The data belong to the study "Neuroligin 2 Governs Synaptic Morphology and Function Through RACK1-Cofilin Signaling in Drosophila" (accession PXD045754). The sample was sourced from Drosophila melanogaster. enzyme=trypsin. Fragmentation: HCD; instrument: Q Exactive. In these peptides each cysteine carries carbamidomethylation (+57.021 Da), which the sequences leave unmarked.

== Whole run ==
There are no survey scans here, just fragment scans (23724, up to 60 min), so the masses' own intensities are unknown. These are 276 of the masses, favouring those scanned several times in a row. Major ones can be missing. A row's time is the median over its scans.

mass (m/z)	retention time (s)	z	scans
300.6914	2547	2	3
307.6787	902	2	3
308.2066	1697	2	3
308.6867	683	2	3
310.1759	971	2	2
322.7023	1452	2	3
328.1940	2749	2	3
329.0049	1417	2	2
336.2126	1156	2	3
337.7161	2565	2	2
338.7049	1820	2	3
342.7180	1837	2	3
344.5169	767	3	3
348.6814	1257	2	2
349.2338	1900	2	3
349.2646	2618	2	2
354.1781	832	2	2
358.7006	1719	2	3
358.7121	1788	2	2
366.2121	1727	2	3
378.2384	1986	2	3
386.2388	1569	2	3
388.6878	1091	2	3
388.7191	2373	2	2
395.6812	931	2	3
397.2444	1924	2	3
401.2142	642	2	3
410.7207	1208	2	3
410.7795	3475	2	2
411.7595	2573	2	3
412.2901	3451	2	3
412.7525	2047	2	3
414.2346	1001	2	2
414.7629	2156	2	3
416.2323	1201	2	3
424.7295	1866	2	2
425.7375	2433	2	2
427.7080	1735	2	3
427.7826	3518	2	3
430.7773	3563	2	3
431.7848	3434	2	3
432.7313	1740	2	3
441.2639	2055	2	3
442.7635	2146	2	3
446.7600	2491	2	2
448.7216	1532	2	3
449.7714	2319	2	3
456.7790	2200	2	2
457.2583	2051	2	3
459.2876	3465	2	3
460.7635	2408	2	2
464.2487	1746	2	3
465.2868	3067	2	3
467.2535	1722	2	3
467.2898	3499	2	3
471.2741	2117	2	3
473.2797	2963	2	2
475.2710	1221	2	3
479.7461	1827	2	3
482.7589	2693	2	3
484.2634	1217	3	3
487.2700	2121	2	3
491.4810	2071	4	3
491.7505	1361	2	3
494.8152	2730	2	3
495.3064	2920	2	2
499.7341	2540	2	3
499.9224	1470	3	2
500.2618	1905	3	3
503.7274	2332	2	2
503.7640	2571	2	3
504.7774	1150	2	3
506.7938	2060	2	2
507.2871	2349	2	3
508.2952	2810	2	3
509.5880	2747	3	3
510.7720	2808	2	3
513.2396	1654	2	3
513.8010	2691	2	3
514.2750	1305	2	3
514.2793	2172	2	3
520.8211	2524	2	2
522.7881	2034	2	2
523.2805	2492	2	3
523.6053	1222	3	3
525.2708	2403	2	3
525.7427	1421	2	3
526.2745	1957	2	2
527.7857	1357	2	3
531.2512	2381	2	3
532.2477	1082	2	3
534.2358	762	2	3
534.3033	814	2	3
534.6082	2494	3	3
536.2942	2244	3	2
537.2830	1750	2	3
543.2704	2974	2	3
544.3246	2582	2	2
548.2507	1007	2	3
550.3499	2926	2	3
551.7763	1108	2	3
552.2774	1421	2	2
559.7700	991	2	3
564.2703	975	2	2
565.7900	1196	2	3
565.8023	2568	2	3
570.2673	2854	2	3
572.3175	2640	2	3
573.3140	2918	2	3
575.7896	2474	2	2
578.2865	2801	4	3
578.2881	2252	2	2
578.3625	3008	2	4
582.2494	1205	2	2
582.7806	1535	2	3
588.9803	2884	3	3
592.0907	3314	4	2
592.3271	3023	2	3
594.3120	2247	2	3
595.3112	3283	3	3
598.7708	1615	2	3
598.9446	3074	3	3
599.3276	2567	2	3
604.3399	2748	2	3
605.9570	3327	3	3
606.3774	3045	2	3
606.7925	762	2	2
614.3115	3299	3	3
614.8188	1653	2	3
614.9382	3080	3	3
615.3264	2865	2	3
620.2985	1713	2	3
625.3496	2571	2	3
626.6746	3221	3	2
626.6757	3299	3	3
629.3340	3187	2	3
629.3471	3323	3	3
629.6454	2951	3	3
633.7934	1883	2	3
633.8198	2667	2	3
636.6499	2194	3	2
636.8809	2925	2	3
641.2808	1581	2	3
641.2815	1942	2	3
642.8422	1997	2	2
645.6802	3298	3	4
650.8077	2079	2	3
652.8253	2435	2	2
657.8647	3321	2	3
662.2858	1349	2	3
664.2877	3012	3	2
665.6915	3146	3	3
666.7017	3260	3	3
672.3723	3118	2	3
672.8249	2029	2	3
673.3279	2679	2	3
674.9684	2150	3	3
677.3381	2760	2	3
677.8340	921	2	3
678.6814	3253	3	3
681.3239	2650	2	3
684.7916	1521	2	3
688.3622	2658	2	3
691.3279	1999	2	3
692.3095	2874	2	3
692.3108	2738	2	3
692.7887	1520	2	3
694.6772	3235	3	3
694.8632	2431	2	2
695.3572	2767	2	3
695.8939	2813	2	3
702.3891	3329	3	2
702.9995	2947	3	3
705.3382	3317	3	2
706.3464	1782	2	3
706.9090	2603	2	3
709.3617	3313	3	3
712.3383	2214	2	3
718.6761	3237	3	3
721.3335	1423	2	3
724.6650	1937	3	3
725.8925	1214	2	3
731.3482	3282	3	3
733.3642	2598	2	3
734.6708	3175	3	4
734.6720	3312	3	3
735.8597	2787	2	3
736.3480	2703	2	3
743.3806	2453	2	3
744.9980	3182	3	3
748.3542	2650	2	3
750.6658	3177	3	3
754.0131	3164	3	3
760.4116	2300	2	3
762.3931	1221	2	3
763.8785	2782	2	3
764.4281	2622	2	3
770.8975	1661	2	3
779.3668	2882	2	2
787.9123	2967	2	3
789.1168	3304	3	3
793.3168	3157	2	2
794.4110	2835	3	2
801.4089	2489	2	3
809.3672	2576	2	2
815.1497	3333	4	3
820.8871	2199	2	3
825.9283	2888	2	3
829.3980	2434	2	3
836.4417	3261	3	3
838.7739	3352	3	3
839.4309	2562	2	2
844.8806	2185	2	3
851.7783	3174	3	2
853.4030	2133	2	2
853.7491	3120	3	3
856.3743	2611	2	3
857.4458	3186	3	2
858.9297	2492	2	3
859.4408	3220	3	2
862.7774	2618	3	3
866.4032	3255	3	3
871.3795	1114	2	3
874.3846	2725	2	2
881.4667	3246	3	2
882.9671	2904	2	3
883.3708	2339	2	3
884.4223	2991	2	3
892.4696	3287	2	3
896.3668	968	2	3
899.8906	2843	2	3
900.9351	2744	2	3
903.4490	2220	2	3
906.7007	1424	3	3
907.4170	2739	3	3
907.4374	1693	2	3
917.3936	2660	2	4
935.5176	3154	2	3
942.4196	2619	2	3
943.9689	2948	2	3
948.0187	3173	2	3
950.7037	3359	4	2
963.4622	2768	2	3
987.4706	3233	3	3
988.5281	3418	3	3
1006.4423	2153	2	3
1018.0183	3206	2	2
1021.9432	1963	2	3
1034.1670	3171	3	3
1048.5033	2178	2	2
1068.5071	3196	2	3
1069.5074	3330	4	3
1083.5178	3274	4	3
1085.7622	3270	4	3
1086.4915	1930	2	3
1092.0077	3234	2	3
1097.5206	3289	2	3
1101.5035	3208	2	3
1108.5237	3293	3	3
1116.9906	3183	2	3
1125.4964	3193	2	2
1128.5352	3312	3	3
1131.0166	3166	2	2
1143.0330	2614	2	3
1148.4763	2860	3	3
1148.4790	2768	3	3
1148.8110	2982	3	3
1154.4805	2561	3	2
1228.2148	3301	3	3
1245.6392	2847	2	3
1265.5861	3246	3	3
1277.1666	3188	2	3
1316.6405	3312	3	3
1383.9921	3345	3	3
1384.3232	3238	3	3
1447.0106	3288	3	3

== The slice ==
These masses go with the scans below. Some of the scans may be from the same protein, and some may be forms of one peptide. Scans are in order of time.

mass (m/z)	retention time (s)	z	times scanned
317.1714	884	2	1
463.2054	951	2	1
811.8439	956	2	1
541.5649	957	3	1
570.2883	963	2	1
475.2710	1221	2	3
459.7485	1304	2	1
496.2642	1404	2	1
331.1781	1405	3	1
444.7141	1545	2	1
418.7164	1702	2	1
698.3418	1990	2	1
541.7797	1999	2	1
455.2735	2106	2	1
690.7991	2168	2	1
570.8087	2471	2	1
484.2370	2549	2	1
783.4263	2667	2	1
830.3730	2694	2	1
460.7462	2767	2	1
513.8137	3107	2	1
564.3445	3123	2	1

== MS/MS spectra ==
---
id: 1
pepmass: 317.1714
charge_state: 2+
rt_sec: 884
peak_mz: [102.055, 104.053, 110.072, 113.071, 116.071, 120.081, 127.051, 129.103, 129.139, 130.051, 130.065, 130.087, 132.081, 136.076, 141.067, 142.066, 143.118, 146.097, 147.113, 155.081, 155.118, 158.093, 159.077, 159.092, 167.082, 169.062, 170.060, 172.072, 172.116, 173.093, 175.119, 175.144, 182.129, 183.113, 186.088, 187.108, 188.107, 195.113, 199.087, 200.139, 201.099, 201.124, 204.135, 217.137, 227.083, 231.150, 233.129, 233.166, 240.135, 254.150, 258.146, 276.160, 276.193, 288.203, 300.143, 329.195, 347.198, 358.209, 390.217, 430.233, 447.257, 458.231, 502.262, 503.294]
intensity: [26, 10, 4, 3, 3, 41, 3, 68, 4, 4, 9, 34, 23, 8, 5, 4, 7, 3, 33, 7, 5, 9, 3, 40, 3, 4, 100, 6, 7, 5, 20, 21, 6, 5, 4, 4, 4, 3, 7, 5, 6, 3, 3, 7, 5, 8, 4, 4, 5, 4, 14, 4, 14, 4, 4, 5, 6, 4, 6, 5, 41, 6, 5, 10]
Likeliest peptide: no reliable match

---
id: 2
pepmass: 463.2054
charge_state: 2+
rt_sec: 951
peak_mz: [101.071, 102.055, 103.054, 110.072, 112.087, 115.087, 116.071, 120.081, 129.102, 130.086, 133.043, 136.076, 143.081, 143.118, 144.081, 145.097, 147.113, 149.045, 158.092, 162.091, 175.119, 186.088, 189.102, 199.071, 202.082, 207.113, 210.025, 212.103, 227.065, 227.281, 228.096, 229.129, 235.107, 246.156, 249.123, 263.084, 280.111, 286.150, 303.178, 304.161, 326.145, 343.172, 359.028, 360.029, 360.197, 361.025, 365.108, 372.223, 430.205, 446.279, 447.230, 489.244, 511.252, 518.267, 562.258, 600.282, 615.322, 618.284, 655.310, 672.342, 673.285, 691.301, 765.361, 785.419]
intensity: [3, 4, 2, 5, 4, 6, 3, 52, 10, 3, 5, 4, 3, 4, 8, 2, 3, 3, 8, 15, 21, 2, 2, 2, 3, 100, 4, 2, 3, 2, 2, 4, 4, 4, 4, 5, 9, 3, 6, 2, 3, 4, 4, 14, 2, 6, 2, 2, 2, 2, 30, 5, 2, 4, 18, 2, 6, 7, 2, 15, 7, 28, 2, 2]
Likeliest peptide: SFEDSNAR - 99%
Protein: Neither inactivation nor afterpotential protein C (ninaC, P10676)
Peak labels:
102.055 imm. E
112.087 imm. R-NH3
120.081 imm. F
158.092 y1-NH3+
175.119 y1+
186.088 internal NA
202.082 internal SN
207.113 a2+
229.129 y2-NH3+
235.107 b2+
246.156 y2+
343.172 y3-NH3+
360.197 y3+
430.205 y4-NH3+
447.230 y4+
562.258 y5+
673.285 y6-H2O+
691.301 y6+

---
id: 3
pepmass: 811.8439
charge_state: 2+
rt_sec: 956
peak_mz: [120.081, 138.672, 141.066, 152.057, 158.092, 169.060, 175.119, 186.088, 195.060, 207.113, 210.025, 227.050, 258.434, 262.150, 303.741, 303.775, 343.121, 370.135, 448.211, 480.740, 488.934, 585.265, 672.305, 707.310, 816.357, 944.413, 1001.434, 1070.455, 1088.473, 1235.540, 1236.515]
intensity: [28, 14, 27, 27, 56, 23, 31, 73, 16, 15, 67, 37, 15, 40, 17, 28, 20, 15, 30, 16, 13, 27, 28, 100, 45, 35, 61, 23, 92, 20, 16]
Likeliest peptide: NADSFSGGAGSSHGESR - 99%
Protein: PAT complex subunit CCDC47 (CG17593, Q8SZL8)
Peak labels:
120.081 imm. F
158.092 a2+
169.060 b2-NH3+
175.119 y1+
186.088 b2+
262.150 y2+
370.135 b4-H2O+
448.211 y4+
585.265 y5+
672.305 y6+
816.357 y8+
944.413 y10+
1001.434 y11+
1070.455 y12-H2O+
1088.473 y12+
1235.540 y13+

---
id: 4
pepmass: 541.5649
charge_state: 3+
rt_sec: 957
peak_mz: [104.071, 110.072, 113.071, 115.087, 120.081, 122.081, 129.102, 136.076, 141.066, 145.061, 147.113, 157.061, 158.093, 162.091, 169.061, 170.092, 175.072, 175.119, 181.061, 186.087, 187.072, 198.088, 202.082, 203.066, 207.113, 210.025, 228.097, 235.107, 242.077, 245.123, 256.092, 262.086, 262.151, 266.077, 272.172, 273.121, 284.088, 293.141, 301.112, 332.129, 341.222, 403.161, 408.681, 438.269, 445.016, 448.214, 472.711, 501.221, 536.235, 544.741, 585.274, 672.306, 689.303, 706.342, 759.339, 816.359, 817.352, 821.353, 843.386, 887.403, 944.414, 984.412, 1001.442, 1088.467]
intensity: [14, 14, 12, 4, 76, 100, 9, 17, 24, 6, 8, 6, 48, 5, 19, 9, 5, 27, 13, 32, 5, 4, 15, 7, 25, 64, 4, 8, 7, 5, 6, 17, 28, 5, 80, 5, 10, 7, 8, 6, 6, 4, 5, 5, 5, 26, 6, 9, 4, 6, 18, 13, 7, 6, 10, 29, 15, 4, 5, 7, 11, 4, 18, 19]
Same neutral mass as scan 3, at another charge and at about the same time. Shared peaks include that scan's y2+, y4+, y5+, y6+, y8+, y10+, y11+ and y12+.
Likeliest peptide: NADSFSGGAGSSHGESR - 99%
Protein: PAT complex subunit CCDC47 (CG17593, Q8SZL8)
Peak labels:
110.072 imm. H
120.081 imm. F
145.061 internal SG
157.061 internal SS-H2O
158.093 a2+
169.061 b2-NH3+
175.072 internal SS
175.119 y1+
186.087 b2+
187.072 internal AD
202.082 internal SGG
203.066 internal DS
207.113 internal SF-CO
235.107 internal SF
245.123 y2-NH3+
262.151 y2+
273.121 a3+
284.088 b3-NH3+
293.141 y5++
301.112 b3+
408.681 y8++
448.214 y4+
472.711 y10++
501.221 y11++
536.235 y12-NH3++
544.741 y12++
585.274 y5+
672.306 y6+
759.339 y7+
816.359 y8+
887.403 y9+
944.414 y10+
984.412 y11-NH3+
1001.442 y11+
1088.467 y12+

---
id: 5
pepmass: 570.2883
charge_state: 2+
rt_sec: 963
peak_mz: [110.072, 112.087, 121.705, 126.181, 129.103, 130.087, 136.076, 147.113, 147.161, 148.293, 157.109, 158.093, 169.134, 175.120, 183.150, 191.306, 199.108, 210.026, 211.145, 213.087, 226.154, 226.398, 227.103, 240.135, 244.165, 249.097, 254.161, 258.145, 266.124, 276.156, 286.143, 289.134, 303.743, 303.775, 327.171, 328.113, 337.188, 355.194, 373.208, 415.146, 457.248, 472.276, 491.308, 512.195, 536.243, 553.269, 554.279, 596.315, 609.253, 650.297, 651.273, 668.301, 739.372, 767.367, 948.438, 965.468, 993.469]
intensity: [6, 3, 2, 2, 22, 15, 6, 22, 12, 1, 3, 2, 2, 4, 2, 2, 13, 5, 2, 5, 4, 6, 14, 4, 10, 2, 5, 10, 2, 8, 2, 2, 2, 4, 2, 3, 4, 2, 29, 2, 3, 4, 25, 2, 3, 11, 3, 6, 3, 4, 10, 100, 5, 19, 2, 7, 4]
Likeliest peptide: RPSPDDVPEK - 99%
Protein: Arylalkylamine N-acetyltransferase 1 (speck, Q94521)
Peak labels:
112.087 imm. R-NH3
129.103 y1-H2O+
130.087 y1-NH3+
147.113 y1+
199.108 internal PE-CO
213.087 internal PD
227.103 internal PE
254.161 b2+
258.145 y2-H2O+
276.156 y2+
328.113 internal PDD
355.194 y3-H2O+
373.208 y3+
415.146 internal SPDD
472.276 y4+
512.195 internal PSPDD
536.243 b5-NH3+
553.269 b5+
651.273 b6-NH3+
668.301 b6+
739.372 a7+
767.367 b7+
965.468 a9+
993.469 b9+

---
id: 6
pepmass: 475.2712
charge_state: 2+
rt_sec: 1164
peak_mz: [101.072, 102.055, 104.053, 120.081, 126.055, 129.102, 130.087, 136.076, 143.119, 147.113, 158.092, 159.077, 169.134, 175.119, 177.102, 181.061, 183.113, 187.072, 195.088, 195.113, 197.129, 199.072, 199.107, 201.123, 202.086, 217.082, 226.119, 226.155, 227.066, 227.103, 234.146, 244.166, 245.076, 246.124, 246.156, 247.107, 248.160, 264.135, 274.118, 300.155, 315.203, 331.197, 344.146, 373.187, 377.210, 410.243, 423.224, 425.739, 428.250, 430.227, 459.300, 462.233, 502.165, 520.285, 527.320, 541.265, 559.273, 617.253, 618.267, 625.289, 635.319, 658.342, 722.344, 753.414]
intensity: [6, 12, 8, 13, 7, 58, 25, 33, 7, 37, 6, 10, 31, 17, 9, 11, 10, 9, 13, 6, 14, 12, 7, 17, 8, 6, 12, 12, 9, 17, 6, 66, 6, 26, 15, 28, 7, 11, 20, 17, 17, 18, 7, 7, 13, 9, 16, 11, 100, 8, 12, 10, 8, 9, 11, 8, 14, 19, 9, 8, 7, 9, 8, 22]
Likeliest peptide: VPPEVPPSK - 99%
Protein: Neither inactivation nor afterpotential protein C (ninaC, P10676)
Peak labels:
102.055 imm. E
129.102 y1-H2O+
130.087 y1-NH3+
147.113 y1+
169.134 a2+
197.129 b2+
234.146 y2+
331.197 y3+
377.210 y7++
410.243 y4-H2O+
423.224 b4+
425.739 y8++
428.250 y4+
527.320 y5+
753.414 y7+
Apparently also in the isolation window: QYVEDAPK (2+, m/z 475.24): y2+ 244.166, y3+ 315.203, y4+ 430.227, y5+ 559.273, y6+ 658.342

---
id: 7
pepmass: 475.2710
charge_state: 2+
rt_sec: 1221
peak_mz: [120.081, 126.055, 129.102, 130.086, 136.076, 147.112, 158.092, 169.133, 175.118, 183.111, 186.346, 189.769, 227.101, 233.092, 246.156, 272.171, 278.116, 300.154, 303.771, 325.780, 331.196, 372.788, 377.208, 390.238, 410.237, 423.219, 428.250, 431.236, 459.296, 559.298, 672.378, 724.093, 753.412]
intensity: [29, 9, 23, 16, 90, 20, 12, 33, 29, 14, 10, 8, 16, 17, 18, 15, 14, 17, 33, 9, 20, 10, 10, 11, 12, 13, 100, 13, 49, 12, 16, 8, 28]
Same precursor as scan 6. Recurring here: scan 6's b4+, y1+, y3+, y4+, y7+ and y7++.
Likeliest peptide: VPPEVPPSK - 98%
Protein: Neither inactivation nor afterpotential protein C (ninaC, P10676)
Peak labels:
129.102 y1-H2O+
130.086 y1-NH3+
147.112 y1+
169.133 a2+
331.196 y3+
377.208 y7++
410.237 y4-H2O+
423.219 b4+
428.250 y4+
753.412 y7+

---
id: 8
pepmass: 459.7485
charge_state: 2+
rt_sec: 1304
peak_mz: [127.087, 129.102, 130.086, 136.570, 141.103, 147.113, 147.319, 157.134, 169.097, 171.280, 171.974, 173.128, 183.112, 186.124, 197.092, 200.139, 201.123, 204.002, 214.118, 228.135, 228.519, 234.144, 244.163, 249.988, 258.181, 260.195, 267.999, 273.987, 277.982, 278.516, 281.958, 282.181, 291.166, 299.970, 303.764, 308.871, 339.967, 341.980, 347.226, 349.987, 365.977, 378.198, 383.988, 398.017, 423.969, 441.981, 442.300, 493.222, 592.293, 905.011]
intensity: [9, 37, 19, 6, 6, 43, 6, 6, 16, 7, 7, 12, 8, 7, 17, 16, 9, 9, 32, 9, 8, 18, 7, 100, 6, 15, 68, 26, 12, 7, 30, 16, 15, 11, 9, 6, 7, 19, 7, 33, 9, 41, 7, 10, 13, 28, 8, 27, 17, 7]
Likeliest peptide: VNIVDSGSK - 99%
Protein: Proton-coupled amino acid transporter-like protein pathetic (path, Q9VT04)
Peak labels:
129.102 y1-H2O+
130.086 y1-NH3+
147.113 y1+
186.124 a2+
197.092 b2-NH3+
214.118 b2+
234.144 y2+
291.166 y3+
378.198 y4+
493.222 y5+
592.293 y6+

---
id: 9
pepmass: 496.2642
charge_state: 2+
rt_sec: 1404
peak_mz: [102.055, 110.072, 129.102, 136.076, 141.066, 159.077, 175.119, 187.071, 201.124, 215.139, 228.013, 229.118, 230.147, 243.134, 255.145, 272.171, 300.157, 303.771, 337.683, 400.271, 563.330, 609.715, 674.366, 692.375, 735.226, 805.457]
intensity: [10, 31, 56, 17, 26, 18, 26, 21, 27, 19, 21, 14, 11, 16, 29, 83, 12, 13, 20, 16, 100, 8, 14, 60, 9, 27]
Likeliest peptide: ADLEYKPR - 99%
Protein: Neither inactivation nor afterpotential protein C (ninaC, P10676)
Peak labels:
102.055 imm. E
136.076 imm. Y
159.077 a2+
175.119 y1+
187.071 b2+
201.124 internal DL-CO
215.139 internal LE-CO
229.118 internal DL
243.134 internal LE
255.145 y2-NH3+
272.171 y2+
300.157 b3+
337.683 y5-H2O++
400.271 y3+
563.330 y4+
674.366 y5-H2O+
692.375 y5+
805.457 y6+

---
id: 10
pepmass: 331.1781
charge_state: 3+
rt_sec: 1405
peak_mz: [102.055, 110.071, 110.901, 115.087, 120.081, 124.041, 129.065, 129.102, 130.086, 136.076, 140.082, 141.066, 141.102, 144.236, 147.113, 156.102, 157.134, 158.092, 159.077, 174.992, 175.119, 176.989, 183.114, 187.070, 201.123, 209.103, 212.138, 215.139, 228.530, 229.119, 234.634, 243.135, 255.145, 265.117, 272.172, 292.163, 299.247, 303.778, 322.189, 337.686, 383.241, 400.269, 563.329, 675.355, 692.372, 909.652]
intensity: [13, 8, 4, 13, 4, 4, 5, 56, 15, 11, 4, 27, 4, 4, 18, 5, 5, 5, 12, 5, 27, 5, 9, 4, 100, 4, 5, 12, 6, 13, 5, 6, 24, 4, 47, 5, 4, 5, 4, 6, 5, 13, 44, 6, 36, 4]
The same neutral mass as scan 9, in a different charge state and at about the same time. Shared peaks include scan 9's b2+, y1+, y2+, y3+, y4+ and y5+.
Likeliest peptide: ADLEYKPR - 99%
Protein: Neither inactivation nor afterpotential protein C (ninaC, P10676)
Peak labels:
102.055 imm. E
136.076 imm. Y
158.092 y1-NH3+
159.077 a2+
175.119 y1+
187.070 b2+
255.145 y2-NH3+
272.172 y2+
337.686 y5-H2O++
383.241 y3-NH3+
400.269 y3+
563.329 y4+
692.372 y5+

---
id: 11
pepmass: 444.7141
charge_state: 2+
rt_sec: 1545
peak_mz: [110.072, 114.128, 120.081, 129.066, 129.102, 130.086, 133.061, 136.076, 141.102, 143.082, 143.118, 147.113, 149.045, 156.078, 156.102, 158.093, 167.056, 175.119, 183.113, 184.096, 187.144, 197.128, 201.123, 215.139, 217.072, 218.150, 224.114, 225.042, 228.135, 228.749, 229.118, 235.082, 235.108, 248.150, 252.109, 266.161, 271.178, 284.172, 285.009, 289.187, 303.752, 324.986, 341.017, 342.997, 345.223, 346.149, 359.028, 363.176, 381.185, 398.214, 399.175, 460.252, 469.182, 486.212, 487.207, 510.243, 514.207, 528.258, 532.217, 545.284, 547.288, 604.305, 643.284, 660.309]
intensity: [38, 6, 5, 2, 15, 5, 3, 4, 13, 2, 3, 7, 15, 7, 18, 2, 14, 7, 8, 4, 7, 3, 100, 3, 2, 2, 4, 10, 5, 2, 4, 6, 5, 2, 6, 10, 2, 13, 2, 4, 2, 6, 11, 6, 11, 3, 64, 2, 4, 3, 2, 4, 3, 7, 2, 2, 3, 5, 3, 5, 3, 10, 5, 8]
Likeliest peptide: DIDFNHK - 99%
Protein: Neither inactivation nor afterpotential protein C (ninaC, P10676)
Peak labels:
110.072 imm. H
120.081 imm. F
129.102 y1-H2O+
130.086 y1-NH3+
147.113 y1+
201.123 a2+
229.118 b2+
266.161 y2-H2O+
284.172 y2+
381.185 y3-NH3+
398.214 y3+
399.175 internal FNH
514.207 internal DFNH
528.258 y4-NH3+
545.284 y4+
643.284 y5-NH3+
660.309 y5+

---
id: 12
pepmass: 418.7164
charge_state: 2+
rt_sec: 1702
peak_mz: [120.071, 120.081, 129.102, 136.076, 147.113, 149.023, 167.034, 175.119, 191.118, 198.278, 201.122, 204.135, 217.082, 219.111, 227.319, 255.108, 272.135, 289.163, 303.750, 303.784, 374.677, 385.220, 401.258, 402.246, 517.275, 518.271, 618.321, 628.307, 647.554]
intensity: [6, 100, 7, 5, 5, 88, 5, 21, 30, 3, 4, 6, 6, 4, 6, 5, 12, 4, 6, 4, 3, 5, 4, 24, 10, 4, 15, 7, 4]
Likeliest peptide: AFTDINR - 99%
Protein: Neither inactivation nor afterpotential protein C (ninaC, P10676)
Peak labels:
120.081 imm. F
175.119 y1+
191.118 a2+
217.082 internal TD
219.111 b2+
272.135 y2-NH3+
289.163 y2+
385.220 y3-NH3+
402.246 y3+
517.275 y4+
618.321 y5+

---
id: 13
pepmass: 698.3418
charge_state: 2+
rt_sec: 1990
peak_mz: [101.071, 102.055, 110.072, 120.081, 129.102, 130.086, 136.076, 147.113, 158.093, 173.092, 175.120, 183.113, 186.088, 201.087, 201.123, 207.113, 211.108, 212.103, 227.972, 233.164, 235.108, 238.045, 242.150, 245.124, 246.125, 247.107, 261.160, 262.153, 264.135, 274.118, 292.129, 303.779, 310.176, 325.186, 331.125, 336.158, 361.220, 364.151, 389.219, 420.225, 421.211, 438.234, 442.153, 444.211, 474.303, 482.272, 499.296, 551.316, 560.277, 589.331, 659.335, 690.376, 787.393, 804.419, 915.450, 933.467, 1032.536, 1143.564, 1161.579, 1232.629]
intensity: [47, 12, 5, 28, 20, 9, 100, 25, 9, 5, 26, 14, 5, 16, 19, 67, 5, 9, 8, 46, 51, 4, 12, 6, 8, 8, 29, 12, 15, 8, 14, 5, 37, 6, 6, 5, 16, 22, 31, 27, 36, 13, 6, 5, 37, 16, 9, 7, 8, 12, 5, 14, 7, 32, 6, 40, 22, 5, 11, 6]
Likeliest peptide: YAEVENTDIVSR - 99%
Protein: Neither inactivation nor afterpotential protein C (ninaC, P10676)
Peak labels:
102.055 imm. E
136.076 imm. Y
158.093 y1-NH3+
173.092 internal AE-CO
175.120 y1+
201.087 internal AE
207.113 a2+
235.108 b2+
245.124 y2-NH3+
262.153 y2+
331.125 internal NTD
336.158 a3+
361.220 y3+
364.151 b3+
444.211 internal VENT
474.303 y4+
589.331 y5+
690.376 y6+
787.393 y7-NH3+
804.419 y7+
915.450 y8-H2O+
933.467 y8+
1032.536 y9+
1143.564 y10-H2O+
1161.579 y10+
1232.629 y11+

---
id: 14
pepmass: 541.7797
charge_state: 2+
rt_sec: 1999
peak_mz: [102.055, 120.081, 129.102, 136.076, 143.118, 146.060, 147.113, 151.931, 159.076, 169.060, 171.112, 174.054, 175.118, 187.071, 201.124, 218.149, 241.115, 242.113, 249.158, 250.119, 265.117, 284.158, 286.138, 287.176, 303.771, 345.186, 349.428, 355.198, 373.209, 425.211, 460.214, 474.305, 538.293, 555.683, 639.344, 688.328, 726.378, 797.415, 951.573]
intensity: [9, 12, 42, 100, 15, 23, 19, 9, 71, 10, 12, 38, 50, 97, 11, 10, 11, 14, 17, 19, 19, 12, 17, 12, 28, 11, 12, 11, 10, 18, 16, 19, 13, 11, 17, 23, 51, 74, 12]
Likeliest peptide: DAVASTLYSR - 99%
Protein: Neither inactivation nor afterpotential protein C (ninaC, P10676)
Peak labels:
136.076 imm. Y
143.118 internal AV-CO
159.076 a2+
169.060 b2-H2O+
171.112 internal AV
175.118 y1+
187.071 b2+
286.138 b3+
373.209 internal ASTL
425.211 y3+
538.293 y4+
639.344 y5+
726.378 y6+
797.415 y7+

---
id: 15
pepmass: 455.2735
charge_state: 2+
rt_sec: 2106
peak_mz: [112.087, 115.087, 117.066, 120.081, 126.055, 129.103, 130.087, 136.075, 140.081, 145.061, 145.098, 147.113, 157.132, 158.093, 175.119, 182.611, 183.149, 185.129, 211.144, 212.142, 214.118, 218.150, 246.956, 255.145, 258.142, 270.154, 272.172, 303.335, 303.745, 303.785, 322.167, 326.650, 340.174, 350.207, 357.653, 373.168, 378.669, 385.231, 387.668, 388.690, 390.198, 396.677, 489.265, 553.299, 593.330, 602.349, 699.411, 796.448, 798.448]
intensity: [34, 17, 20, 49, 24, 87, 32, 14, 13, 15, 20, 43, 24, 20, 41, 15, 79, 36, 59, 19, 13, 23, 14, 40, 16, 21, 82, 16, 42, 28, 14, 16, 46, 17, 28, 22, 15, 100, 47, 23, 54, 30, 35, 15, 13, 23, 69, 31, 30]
Likeliest peptide: LPPLVNEK - 99%
Protein: Neither inactivation nor afterpotential protein C (ninaC, P10676)
Peak labels:
129.103 y1-H2O+
130.087 y1-NH3+
147.113 y1+
183.149 a2+
211.144 b2+
258.142 y2-H2O+
350.207 y6++
373.168 y3-NH3+
390.198 y3+
489.265 y4+
553.299 internal PLVNE
602.349 y5+
699.411 y6+
796.448 y7+

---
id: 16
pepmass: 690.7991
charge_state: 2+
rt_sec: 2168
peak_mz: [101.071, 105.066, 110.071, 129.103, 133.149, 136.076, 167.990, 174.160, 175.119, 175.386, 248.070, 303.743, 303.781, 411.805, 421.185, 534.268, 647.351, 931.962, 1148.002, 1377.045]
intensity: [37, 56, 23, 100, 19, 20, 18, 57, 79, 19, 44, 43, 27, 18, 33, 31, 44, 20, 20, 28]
Likeliest peptide: SCQDQDLIMDR - 99%
Protein: Neither inactivation nor afterpotential protein C (ninaC, P10676)
Peak labels:
101.071 imm. Q
175.119 y1+
248.070 b2+
421.185 y3+
534.268 y4+
647.351 y5+

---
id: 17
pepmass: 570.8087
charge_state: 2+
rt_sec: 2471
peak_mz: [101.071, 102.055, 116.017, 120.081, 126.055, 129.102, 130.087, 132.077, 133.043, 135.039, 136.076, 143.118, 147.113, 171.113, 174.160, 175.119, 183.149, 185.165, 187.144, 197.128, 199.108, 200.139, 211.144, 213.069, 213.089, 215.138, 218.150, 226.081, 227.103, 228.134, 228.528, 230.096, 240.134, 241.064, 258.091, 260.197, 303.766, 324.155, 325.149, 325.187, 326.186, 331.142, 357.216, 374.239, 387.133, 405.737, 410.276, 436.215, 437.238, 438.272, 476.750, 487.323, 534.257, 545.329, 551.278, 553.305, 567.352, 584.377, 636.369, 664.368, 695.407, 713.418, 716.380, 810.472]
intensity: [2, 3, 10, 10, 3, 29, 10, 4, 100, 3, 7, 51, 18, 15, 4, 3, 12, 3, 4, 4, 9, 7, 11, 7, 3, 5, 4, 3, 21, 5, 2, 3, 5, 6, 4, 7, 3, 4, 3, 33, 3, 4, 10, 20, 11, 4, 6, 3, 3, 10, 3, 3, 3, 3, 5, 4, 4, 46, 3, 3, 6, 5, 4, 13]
Likeliest peptide: GICPEPINLK - 99%
Protein: dynamin GTPase (Drp1, Q8IHG0)
Peak labels:
102.055 imm. E
129.102 y1-H2O+
130.087 y1-NH3+
133.043 imm. C(cam)
143.118 a2+
147.113 y1+
171.113 b2+
260.197 y2+
324.155 internal PEP
325.187 internal PIN
331.142 b3+
357.216 y6++
374.239 y3+
387.133 internal CPE
405.737 y7++
437.238 internal PEPI
438.272 internal PINL
476.750 y8-H2O++
487.323 y4+
567.352 y5-NH3+
584.377 y5+
664.368 internal PEPINL
695.407 y6-H2O+
713.418 y6+
810.472 y7+

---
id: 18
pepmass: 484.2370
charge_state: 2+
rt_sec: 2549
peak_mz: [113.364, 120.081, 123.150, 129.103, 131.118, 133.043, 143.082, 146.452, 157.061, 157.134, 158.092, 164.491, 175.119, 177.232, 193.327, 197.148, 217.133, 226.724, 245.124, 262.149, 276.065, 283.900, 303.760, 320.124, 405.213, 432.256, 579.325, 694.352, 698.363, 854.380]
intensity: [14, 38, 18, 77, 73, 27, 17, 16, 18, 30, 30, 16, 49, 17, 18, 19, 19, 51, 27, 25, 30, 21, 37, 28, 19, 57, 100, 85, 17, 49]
Likeliest peptide: LCDFGLSR - 98%
Protein: Neither inactivation nor afterpotential protein C (ninaC, P10676) (or a close relative)
Peak labels:
120.081 imm. F
133.043 imm. C(cam)
158.092 y1-NH3+
175.119 y1+
245.124 y2-NH3+
262.149 y2+
276.065 internal CD
320.124 internal DFG
405.213 internal FGLS
432.256 y4+
579.325 y5+
694.352 y6+
854.380 y7+

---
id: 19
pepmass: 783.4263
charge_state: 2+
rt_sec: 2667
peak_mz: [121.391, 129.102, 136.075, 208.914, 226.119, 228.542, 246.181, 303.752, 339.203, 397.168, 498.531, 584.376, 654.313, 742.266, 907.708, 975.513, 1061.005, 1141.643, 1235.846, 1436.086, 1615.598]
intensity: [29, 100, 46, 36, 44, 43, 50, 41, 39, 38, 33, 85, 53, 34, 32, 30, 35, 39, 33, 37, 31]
Likeliest peptide: unknown

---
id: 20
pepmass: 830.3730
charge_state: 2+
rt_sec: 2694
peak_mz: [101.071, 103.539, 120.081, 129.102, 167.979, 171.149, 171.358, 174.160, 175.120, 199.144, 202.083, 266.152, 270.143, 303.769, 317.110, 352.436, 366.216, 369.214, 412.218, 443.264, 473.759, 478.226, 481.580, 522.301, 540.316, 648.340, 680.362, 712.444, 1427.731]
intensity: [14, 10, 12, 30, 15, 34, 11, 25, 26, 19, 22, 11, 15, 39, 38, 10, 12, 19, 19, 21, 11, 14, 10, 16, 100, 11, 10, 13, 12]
Likeliest peptide: unknown

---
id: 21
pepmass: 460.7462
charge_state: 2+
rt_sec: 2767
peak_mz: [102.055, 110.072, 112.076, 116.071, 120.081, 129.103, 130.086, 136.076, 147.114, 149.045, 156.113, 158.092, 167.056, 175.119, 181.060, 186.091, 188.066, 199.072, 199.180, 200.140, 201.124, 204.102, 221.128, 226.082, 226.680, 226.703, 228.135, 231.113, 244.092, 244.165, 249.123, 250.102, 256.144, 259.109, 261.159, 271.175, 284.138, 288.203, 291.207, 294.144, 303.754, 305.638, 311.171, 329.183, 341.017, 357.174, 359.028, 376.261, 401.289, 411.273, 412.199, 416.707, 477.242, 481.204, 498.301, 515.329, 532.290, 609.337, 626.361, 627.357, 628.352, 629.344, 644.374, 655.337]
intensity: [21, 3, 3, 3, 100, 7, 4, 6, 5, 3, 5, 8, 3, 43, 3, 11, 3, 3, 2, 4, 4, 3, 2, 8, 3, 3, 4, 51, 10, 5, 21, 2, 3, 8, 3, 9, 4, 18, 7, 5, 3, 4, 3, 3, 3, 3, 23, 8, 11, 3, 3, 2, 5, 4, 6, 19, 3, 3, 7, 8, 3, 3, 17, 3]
Likeliest peptide: EFENILR - 99%
Protein: Neither inactivation nor afterpotential protein C (ninaC, P10676)
Peak labels:
102.055 a1+
120.081 imm. F
158.092 y1-NH3+
175.119 y1+
200.140 internal NI-CO
226.082 internal EN-H2O
228.135 internal NI
244.092 internal EN
249.123 a2+
259.109 b2-H2O+
271.175 y2-NH3+
288.203 y2+
357.174 internal ENI
401.289 y3+
498.301 y4-NH3+
515.329 y4+
626.361 y5-H2O+
644.374 y5+

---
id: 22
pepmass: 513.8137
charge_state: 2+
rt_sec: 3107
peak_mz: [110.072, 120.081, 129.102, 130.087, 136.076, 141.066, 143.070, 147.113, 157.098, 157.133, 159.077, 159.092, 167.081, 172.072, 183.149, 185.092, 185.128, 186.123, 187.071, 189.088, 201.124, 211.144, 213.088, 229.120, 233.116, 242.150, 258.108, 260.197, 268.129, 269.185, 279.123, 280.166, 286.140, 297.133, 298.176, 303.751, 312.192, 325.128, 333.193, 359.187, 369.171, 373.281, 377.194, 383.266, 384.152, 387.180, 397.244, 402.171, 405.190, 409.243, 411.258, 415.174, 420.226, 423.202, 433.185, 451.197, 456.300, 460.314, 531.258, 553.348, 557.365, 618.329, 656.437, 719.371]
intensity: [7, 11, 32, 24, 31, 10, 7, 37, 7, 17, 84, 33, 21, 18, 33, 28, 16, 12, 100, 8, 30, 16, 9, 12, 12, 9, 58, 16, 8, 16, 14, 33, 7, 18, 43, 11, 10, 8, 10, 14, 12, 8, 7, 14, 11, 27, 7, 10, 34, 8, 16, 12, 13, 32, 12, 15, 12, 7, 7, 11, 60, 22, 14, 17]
Likeliest peptide: DAALVPSLLK - 99%
Protein: dynamin GTPase (Drp1, Q8IHG0)
Peak labels:
129.102 y1-H2O+
130.087 y1-NH3+
147.113 y1+
159.077 a2+
187.071 b2+
258.108 b3+
260.197 y2+
280.166 internal PSL-H2O
298.176 internal PSL
373.281 y3+
397.244 internal LVPS
411.258 internal PSLL
456.300 y9++
460.314 y4+
557.365 y5+
656.437 y6+

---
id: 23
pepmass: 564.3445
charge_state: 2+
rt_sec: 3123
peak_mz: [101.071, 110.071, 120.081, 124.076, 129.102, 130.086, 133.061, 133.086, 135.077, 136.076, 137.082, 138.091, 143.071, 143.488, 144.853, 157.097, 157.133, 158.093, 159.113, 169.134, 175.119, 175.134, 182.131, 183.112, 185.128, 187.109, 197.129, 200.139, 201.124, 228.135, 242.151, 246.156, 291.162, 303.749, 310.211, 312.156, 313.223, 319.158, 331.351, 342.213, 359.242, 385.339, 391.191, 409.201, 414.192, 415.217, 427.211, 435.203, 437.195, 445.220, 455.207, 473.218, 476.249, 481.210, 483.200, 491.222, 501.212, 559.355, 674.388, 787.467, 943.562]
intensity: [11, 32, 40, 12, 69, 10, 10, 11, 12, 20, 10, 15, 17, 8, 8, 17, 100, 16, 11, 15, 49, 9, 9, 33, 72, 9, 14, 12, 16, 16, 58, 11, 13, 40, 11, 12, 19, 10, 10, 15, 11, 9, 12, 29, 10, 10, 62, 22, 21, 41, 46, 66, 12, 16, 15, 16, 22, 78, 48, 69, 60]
Likeliest peptide: ALGVLDTVIAR - 99%
Protein: Neither inactivation nor afterpotential protein C (ninaC, P10676)
Peak labels:
157.133 a2+
158.093 y1-NH3+
175.119 y1+
185.128 b2+
242.151 b3+
246.156 y2+
342.213 y3-NH3+
359.242 y3+
559.355 y5+
674.388 y6+
787.467 y7+
943.562 y9+

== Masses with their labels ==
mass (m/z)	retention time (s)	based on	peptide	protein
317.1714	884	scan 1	unassigned	-
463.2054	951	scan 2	SFEDSNAR	ninaC
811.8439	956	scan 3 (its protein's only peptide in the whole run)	NADSFSGGAGSSHGESR	PAT complex subunit CCDC47 (Q8SZL8) (rests on one peptide)
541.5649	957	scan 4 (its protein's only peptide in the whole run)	NADSFSGGAGSSHGESR	PAT complex subunit CCDC47 (Q8SZL8) (rests on one peptide)
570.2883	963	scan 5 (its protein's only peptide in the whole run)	RPSPDDVPEK	speck (rests on one peptide)
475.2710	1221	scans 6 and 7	VPPEVPPSK	ninaC
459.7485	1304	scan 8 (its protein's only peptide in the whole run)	VNIVDSGSK	path (rests on one peptide)
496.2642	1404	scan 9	ADLEYKPR	ninaC
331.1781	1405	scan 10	ADLEYKPR	ninaC
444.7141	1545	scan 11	DIDFNHK	ninaC
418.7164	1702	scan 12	AFTDINR	ninaC
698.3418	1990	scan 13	YAEVENTDIVSR	ninaC
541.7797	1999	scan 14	DAVASTLYSR	ninaC
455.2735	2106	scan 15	LPPLVNEK	ninaC
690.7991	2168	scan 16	SCQDQDLIMDR	ninaC
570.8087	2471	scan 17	GICPEPINLK	Drp1
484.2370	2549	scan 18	LCDFGLSR	ninaC (or a close relative)
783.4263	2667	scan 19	unassigned	-
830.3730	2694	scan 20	unassigned	-
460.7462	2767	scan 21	EFENILR	ninaC
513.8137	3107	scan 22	DAALVPSLLK	Drp1
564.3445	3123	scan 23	ALGVLDTVIAR	ninaC

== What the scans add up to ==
- Scans 2, 6, 7, 9, 10, 11, 12, 13, 14, 15, 16, 18, 21 and 23: 12 peptides of Neither inactivation nor afterpotential protein C (ninaC, P10676). These scans cover residues 161-168, 551-559, 576-589, 615-626, 668-677, 786-796, 828-834, 935-942, 955-965, 1092-1099 and 1468-1475 of its 1501 residues. 1 of the peptides could also come from a close relative.
- Scans 17 and 22: 2 peptides of dynamin GTPase (Drp1, Q8IHG0). These scans cover residues 123-132 and 503-512 of its 735 residues.